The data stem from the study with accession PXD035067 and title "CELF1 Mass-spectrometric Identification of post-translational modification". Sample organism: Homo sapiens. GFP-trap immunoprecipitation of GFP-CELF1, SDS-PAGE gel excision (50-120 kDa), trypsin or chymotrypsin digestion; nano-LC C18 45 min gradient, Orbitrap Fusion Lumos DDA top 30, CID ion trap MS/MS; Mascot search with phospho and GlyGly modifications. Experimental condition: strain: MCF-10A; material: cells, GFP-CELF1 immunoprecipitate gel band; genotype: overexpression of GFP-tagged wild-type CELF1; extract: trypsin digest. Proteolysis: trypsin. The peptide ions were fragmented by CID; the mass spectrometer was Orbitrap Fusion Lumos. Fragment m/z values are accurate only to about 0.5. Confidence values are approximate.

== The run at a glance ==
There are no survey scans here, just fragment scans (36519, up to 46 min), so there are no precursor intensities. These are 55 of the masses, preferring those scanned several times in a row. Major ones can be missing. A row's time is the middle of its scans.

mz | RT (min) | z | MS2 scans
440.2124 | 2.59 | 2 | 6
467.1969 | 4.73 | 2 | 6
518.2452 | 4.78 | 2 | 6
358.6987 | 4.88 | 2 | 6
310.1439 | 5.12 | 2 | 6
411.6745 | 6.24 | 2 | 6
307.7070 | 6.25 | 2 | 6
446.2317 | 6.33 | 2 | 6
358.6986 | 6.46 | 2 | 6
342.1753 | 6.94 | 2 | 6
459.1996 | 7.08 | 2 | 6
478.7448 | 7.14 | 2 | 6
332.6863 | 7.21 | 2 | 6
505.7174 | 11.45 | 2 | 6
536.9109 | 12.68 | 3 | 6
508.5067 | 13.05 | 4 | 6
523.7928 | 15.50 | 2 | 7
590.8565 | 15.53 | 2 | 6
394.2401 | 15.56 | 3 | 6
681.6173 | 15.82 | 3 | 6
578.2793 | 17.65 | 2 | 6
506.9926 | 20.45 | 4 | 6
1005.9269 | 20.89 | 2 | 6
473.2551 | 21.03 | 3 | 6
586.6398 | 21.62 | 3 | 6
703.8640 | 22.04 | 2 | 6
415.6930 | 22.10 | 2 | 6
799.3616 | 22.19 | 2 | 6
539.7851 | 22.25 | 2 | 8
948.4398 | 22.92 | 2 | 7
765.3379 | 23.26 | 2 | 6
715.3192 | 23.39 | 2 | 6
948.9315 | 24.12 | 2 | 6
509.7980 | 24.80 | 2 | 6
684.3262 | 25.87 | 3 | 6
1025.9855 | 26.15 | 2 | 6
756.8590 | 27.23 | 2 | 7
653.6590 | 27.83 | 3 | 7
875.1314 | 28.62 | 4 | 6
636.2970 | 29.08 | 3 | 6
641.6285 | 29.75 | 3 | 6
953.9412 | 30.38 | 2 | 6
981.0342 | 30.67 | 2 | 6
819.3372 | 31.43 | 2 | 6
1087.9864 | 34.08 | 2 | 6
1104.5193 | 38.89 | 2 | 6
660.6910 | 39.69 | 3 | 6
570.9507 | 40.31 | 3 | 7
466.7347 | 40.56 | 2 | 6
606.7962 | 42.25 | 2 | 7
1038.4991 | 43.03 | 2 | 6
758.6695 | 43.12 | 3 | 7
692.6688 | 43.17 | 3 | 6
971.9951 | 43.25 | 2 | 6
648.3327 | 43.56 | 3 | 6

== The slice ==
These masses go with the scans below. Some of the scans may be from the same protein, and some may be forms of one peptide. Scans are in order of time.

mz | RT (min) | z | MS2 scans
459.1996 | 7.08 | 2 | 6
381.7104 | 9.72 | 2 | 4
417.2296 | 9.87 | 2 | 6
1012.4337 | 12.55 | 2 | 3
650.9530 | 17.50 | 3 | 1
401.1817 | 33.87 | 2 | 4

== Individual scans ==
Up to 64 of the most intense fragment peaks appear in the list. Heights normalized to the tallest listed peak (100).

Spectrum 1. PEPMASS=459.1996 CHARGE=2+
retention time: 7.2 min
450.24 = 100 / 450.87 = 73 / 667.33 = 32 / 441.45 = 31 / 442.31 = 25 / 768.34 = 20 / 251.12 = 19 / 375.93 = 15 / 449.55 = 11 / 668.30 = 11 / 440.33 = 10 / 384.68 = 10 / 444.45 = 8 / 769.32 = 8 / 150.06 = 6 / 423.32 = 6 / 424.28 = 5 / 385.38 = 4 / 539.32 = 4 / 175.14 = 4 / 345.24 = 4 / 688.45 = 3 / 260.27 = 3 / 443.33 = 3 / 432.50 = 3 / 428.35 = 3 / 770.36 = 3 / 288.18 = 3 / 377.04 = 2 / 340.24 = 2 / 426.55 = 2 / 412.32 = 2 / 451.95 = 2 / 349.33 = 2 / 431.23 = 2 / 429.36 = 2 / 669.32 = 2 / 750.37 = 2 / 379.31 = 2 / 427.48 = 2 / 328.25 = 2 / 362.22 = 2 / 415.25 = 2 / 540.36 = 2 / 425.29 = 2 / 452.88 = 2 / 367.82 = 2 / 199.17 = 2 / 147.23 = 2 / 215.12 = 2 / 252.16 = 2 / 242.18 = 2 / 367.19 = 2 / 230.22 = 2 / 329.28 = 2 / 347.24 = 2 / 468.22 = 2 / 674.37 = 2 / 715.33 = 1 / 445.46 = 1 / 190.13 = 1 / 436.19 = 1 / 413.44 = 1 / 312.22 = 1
Suggested sequence: AMHQAQTM, 0.99
Source protein: CUGBP Elav-like family member 1 (CELF1, Q92879)
Ion assignments:
667.33	b6
768.34	b7
251.12	y2
668.30	b6 M+1
384.68	b7²⁺
769.32	b7 M+1
150.06	y1
539.32	b5
175.14	a2
340.24	b3
750.37	b7-H2O
379.31	y3
540.36	b5 M+1

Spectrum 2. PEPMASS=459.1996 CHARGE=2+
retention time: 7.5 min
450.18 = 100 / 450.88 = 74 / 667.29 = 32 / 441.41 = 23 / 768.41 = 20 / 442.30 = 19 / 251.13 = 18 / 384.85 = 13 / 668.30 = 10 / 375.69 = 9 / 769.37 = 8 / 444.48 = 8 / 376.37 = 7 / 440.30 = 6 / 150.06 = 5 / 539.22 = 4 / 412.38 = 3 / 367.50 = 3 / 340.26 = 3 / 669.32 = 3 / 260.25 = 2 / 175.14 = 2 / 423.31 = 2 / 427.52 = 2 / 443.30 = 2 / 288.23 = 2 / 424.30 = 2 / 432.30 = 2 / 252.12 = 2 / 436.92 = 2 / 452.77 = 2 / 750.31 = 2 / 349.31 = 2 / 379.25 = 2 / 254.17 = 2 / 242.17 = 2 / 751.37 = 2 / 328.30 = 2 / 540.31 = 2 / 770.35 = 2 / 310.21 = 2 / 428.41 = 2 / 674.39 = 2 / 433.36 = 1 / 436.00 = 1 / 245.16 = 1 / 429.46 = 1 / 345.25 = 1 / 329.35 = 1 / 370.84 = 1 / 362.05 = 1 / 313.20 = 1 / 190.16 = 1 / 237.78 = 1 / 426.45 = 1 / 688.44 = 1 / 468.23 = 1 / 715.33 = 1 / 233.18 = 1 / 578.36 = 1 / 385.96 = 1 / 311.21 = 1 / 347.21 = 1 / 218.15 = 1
Same precursor as scan 1 and at about the same time. Shared peaks include that scan's b3, b5, b6, b7, b7²⁺, y1 and y2.
Suggested sequence: AMHQAQTM, 0.99
Source protein: CUGBP Elav-like family member 1 (CELF1, Q92879)
Ion assignments:
667.29	b6
768.41	b7
251.13	y2
384.85	b7²⁺
668.30	b6 M+1
375.69	b7-H2O²⁺
769.37	b7 M+1
440.30	a4
150.06	y1
539.22	b5
340.26	b3
175.14	a2
432.30	y4-H2O
540.31	b5 M+1

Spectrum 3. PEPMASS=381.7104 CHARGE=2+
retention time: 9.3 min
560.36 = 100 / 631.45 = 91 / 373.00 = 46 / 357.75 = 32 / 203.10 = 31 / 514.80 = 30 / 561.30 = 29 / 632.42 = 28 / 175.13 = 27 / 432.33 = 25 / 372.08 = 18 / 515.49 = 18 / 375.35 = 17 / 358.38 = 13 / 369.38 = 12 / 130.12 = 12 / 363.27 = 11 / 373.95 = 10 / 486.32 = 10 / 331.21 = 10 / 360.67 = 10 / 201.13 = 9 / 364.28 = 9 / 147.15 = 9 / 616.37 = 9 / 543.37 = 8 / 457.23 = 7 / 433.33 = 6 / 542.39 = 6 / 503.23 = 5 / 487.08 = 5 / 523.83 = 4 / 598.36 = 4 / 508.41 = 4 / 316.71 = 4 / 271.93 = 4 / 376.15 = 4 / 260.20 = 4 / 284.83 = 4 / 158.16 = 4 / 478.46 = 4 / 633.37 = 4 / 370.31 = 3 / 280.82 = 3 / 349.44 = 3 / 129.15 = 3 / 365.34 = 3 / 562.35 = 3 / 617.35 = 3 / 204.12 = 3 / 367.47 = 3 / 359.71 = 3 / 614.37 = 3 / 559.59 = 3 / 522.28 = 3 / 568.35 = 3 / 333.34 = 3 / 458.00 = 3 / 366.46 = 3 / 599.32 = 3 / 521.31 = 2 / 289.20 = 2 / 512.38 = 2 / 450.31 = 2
Suggested sequence: MAQTAIK, 0.99
Source protein: CUGBP Elav-like family member 1 (CELF1, Q92879)
Ion assignments:
560.36	y5
631.45	y6
373.00	p-H2O²⁺
203.10	b2
561.30	y5 M+1
632.42	y6 M+1
175.13	a2
432.33	y4
130.12	y1-NH3
486.32	b5-NH3
331.21	b3 or y3
147.15	y1
616.37	b6
543.37	y5-NH3
433.33	y4 M+1
542.39	y5-H2O
503.23	b5
598.36	b6-H2O
260.20	y2
129.15	y1-H2O
617.35	b6 M+1
614.37	y6-NH3

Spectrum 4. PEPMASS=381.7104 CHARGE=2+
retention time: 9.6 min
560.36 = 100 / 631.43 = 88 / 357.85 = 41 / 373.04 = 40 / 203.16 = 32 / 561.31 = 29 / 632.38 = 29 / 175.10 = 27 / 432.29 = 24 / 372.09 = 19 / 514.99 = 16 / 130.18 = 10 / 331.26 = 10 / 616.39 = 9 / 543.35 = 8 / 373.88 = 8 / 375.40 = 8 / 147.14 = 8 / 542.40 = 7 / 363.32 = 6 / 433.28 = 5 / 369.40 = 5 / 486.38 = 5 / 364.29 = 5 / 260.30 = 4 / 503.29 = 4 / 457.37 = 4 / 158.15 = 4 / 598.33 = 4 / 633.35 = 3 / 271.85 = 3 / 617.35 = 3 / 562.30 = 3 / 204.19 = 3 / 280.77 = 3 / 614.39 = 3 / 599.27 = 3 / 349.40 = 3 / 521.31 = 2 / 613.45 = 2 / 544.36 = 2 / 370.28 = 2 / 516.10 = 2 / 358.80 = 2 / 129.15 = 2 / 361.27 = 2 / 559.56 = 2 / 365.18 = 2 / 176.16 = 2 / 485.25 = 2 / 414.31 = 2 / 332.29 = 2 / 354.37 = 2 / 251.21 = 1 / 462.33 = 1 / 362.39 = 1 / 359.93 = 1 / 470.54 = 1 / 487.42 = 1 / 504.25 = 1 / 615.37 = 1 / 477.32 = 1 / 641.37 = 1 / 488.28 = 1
The same precursor as scan 3 and at about the same time. The peaks in common include that scan's b2, b5, b6, y1, y2, y5 and y6.
Suggested sequence: MAQTAIK, 0.99
Source protein: CUGBP Elav-like family member 1 (CELF1, Q92879)
Ion assignments:
560.36	y5
631.43	y6
373.04	p-H2O²⁺
203.16	b2
561.31	y5 M+1
632.38	y6 M+1
175.10	a2
432.29	y4 or b4
130.18	y1-NH3
331.26	y3 or b3
616.39	b6
543.35	y5-NH3
147.14	y1
542.40	y5-H2O
260.30	y2
503.29	b5
598.33	b6-H2O
617.35	b6 M+1
280.77	y5²⁺
614.39	y6-NH3
613.45	y6-H2O
544.36	y5-NH3 M+1
504.25	b5 M+1
615.37	y6-NH3 M+1

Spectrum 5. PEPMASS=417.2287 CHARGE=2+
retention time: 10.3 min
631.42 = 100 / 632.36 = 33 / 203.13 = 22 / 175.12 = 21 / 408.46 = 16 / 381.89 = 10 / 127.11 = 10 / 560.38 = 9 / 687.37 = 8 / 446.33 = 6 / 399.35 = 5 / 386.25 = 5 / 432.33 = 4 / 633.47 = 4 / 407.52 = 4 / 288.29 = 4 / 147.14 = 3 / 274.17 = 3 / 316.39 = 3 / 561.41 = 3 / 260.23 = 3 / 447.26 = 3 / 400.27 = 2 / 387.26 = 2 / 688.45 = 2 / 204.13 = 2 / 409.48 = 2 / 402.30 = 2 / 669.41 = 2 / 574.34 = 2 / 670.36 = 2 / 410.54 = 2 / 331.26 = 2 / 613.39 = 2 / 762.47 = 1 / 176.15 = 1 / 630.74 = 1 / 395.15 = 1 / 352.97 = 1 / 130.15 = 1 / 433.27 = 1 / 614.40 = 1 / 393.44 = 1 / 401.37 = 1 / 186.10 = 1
Relative to scan 3, the neutral mass is about 71.04 Da heavier. The peaks in common include scan 3's y1, y2, y4, y5 and y6. Shifted by that mass: that scan's b2 to 274.17 (b3 here), b5 to 574.34 (b6 here), b6 to 687.37 (b7 here).
Suggested sequence: AMAQTAIK, 0.99
Source protein: CUGBP Elav-like family member 1 (CELF1, Q92879)
Ion assignments:
631.42	y6
632.36	y6 M+1
203.13	b2
175.12	a2
408.46	p-H2O²⁺
381.89	y7²⁺
560.38	y5
687.37	b7
432.33	y4
147.14	y1
274.17	b3
316.39	y6²⁺
561.41	y5 M+1
260.23	y2
688.45	b7 M+1
574.34	b6
331.26	y3
433.27	y4 M+1

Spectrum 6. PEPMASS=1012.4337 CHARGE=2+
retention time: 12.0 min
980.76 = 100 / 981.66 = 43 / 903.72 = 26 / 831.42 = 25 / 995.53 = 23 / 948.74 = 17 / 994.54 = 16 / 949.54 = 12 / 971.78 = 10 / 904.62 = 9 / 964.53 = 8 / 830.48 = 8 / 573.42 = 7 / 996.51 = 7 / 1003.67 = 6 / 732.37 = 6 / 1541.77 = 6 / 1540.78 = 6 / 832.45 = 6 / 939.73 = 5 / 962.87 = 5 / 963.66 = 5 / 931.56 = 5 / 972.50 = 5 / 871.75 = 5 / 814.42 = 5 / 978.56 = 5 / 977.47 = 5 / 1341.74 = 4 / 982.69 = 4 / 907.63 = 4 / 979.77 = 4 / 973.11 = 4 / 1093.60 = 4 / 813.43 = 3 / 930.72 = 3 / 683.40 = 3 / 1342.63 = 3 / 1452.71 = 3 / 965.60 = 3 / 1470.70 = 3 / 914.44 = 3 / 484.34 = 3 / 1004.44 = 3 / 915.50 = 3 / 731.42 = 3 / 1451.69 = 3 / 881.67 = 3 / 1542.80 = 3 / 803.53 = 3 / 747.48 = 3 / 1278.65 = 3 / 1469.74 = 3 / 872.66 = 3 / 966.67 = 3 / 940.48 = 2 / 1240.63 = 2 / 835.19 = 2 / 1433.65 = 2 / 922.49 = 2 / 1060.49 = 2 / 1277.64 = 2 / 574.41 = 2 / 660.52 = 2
Suggested sequence: AM(+15.99)HQAQTM(+15.99)EGC(+57.02)SSPMVVK, 0.99
Source protein: CUGBP Elav-like family member 1 (CELF1, Q92879)
Ion assignments:
903.72	y16²⁺
831.42	b15-H2O²⁺
964.53	y9
573.42	y5
1541.77	y14 M+1
1540.78	y14
931.56	b8
1341.74	y12
907.63	y8
1093.60	y10
683.40	b6
1342.63	y12 M+1
1452.71	y13-NH3
965.60	y9 M+1
914.44	b8-NH3
484.34	b4
747.48	y7
1469.74	y13
1240.63	y11
1433.65	b13-H2O
1060.49	b9
1277.64	b11
574.41	y5 M+1
660.52	y6

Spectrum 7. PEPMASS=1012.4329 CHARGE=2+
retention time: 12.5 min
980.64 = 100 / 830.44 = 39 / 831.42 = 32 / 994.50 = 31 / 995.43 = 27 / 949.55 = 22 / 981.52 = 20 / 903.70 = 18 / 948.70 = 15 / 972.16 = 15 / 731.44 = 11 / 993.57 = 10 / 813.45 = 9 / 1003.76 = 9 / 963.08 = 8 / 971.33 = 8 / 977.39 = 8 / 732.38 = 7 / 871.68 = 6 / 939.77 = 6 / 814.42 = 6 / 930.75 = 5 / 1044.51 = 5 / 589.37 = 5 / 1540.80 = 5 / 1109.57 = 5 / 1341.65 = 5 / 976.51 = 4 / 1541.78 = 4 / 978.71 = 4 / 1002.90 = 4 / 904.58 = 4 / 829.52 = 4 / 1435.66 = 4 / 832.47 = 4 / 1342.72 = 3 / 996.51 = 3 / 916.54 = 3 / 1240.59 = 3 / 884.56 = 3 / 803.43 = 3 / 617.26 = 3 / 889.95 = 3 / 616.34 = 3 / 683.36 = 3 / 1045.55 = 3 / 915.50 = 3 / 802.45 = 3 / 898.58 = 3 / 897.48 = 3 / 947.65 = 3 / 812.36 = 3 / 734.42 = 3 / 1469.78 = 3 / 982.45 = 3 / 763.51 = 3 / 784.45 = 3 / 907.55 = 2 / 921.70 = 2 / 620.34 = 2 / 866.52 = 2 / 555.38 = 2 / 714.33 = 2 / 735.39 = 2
Same precursor as scan 6. A modification may sit on another residue here, which would move the fragments between the two sites. Recurring here: scan 6's b6, y11, y12, y13, y14 and y16²⁺.
Suggested sequence: AM(+15.99)HQAQTMEGC(+57.02)SSPM(+15.99)VVK, 0.99
Source protein: CUGBP Elav-like family member 1 (CELF1, Q92879)
Ion assignments:
980.64	y9
981.52	y9 M+1
903.70	y16²⁺
1003.76	p-H2O²⁺
977.39	y17²⁺
1044.51	b9
589.37	y5
1540.80	y14
1109.57	y10
1341.65	y12
1541.78	y14 M+1
1435.66	b13
1342.72	y12 M+1
1240.59	y11
683.36	b6
1045.55	b9 M+1
915.50	b8
898.58	b8-NH3
897.48	b8-H2O
1469.78	y13
763.51	y7
784.45	b7

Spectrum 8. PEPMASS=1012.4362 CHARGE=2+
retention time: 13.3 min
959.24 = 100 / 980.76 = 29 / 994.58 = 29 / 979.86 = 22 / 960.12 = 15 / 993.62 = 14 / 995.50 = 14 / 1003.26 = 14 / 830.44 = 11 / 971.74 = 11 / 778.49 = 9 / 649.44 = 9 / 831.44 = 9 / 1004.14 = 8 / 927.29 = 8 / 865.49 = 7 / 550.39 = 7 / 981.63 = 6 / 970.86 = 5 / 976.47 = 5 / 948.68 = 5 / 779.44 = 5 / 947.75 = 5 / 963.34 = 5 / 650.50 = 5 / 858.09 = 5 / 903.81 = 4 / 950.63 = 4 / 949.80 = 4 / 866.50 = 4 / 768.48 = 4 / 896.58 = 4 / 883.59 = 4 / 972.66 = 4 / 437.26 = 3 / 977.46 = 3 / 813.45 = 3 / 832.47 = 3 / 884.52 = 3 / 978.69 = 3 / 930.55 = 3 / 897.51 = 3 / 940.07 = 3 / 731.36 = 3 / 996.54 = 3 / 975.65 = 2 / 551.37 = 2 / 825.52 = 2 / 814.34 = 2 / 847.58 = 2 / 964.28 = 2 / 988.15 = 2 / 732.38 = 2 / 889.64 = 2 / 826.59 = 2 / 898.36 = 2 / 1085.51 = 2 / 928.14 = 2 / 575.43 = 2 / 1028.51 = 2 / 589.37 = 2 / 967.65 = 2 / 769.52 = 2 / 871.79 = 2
Suggested sequence: AMHQAQTM(+15.99)EGC(+57.02)SSPM(+15.99)VVK, 0.75; or AM(+15.99)HQAQTMEGC(+57.02)SSPM(+15.99)VVK, 0.15
The peaks do not settle the modification site.
Source protein: CUGBP Elav-like family member 1 (CELF1, Q92879)
Ion assignments, assuming the first:
1003.26	p-H2O²⁺
649.44	b6-H2O
650.50	b6-H2O M+1
768.48	b7
589.37	y5
769.52	b7 M+1

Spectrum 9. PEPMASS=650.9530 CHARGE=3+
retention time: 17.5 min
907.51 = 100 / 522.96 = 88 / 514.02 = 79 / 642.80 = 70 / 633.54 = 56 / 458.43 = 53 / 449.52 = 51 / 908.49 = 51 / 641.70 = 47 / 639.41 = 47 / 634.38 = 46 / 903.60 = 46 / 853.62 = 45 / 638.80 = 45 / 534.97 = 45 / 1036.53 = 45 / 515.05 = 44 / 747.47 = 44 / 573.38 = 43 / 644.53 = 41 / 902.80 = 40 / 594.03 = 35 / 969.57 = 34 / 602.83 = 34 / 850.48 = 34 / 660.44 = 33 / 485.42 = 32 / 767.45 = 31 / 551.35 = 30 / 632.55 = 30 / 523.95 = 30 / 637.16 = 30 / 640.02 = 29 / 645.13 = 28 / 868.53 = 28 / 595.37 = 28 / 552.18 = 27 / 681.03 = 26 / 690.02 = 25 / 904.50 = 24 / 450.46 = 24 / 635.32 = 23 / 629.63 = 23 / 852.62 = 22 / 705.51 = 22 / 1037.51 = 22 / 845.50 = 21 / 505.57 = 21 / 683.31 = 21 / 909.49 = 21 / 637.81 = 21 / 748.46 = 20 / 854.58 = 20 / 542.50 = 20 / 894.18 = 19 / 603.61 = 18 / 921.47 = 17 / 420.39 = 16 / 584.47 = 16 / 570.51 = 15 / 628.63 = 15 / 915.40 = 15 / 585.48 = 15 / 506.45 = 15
Against scan 7, the neutral mass is about 73.01 Da lighter. Recurring here: that scan's b6 and b8. Shifted by that mass: scan 7's y9 to 907.51, y10 to 1036.53.
Suggested sequence: AM(+15.99)HQAQTMEGCSSPMVVK, 0.65; or AMHQAQTM(+15.99)EGCSSPMVVK, 0.35
The peaks do not settle the modification site.
Source protein: CUGBP Elav-like family member 1 (CELF1, Q92879)
Ion assignments, assuming the first:
907.51	y9
522.96	b9²⁺
458.43	b8²⁺ or y4-H2O
908.49	y9 M+1
853.62	b16²⁺
1036.53	y10
747.47	y7
573.38	y5
902.80	b17²⁺
602.83	b11²⁺
850.48	y8
660.44	y6
551.35	b10²⁺
645.13	p-H2O³⁺
690.02	b13²⁺ or y13-H2O²⁺
1037.51	y10 M+1
683.31	b6
748.46	y7 M+1
584.47	y11²⁺
915.40	b8

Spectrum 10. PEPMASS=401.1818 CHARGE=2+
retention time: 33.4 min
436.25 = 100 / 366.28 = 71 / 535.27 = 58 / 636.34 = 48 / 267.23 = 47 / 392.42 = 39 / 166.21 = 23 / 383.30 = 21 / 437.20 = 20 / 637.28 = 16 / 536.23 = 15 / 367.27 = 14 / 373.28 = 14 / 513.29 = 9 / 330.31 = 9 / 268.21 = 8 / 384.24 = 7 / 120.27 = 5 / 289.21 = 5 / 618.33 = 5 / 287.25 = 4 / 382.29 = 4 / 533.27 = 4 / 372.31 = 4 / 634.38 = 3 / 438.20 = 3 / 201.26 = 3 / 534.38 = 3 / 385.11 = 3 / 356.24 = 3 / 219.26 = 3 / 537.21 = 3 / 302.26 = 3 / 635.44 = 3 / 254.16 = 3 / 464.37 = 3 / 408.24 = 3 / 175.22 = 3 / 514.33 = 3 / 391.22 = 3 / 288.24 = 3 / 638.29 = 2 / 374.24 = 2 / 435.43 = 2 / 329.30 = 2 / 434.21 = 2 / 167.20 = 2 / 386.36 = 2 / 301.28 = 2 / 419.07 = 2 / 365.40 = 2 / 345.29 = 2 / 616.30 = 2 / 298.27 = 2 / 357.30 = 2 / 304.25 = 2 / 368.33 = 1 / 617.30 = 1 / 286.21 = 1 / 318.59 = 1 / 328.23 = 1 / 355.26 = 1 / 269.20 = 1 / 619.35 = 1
Suggested sequence: GC(+57.02)AFVTF, 0.95
Source protein: CUGBP Elav-like family member 1 (CELF1, Q92879) (or a close relative)
Ion assignments:
436.25	b4
366.28	y3
535.27	b5
636.34	b6
267.23	y2
392.42	p-H2O²⁺
166.21	y1
437.20	b4 M+1
637.28	b6 M+1
536.23	b5 M+1
367.27	y3 M+1
513.29	y4
120.27	F immonium
289.21	b3
618.33	b6-H2O
408.24	a4
514.33	y4 M+1
619.35	b6-H2O M+1

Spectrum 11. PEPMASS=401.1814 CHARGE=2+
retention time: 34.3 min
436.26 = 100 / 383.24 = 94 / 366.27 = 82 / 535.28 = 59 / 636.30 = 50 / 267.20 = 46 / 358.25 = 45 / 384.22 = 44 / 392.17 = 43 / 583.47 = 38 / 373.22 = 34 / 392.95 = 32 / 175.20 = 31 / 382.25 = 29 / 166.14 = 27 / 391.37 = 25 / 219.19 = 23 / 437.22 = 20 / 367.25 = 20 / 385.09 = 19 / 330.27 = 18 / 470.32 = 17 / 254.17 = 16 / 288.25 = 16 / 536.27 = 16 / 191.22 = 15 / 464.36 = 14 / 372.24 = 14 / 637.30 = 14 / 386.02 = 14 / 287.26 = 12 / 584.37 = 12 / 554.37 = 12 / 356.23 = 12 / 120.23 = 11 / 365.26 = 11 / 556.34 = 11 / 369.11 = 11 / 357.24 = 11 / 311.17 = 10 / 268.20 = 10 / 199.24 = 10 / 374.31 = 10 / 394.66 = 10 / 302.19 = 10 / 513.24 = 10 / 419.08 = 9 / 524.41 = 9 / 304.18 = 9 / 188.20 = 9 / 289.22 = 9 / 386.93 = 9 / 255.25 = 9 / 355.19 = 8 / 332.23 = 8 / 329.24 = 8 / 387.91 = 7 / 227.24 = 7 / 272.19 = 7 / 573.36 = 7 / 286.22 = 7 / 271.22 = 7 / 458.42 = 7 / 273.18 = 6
Same precursor as scan 10. Shared peaks include that scan's b4, b5, b6, y1, y2, y3 and y4.
Suggested sequence: GC(+57.02)AFVTF, 0.98
Source protein: CUGBP Elav-like family member 1 (CELF1, Q92879) (or a close relative)
Ion assignments:
436.26	b4
366.27	y3
535.28	b5
636.30	b6
267.20	y2
392.17	p-H2O²⁺
166.14	y1
437.22	b4 M+1
367.25	y3 M+1
536.27	b5 M+1
637.30	b6 M+1
584.37	y5
120.23	F immonium
513.24	y4
272.19	b3-NH3
271.22	b3-H2O

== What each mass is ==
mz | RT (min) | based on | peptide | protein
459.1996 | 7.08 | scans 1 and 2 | AMHQAQTM | CELF1
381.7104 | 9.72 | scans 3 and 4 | MAQTAIK | CELF1
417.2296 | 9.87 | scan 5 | AMAQTAIK | CELF1
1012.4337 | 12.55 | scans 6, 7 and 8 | AM(+15.99)HQAQTM(+15.99)EGC(+57.02)SSPMVVK | CELF1
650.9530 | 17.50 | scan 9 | AM(+15.99)HQAQTMEGCSSPMVVK (site uncertain) | CELF1
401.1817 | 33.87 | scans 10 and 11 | GC(+57.02)AFVTF | CELF1 (or a close relative)

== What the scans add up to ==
- Scans 1, 2, 3, 4, 5, 6, 7, 8, 9, 10 and 11: 5 peptides of CUGBP Elav-like family member 1 (CELF1, Q92879). These scans cover residues 149-155 and 159-184 of its 486 residues. 1 of the peptides could also come from a close relative.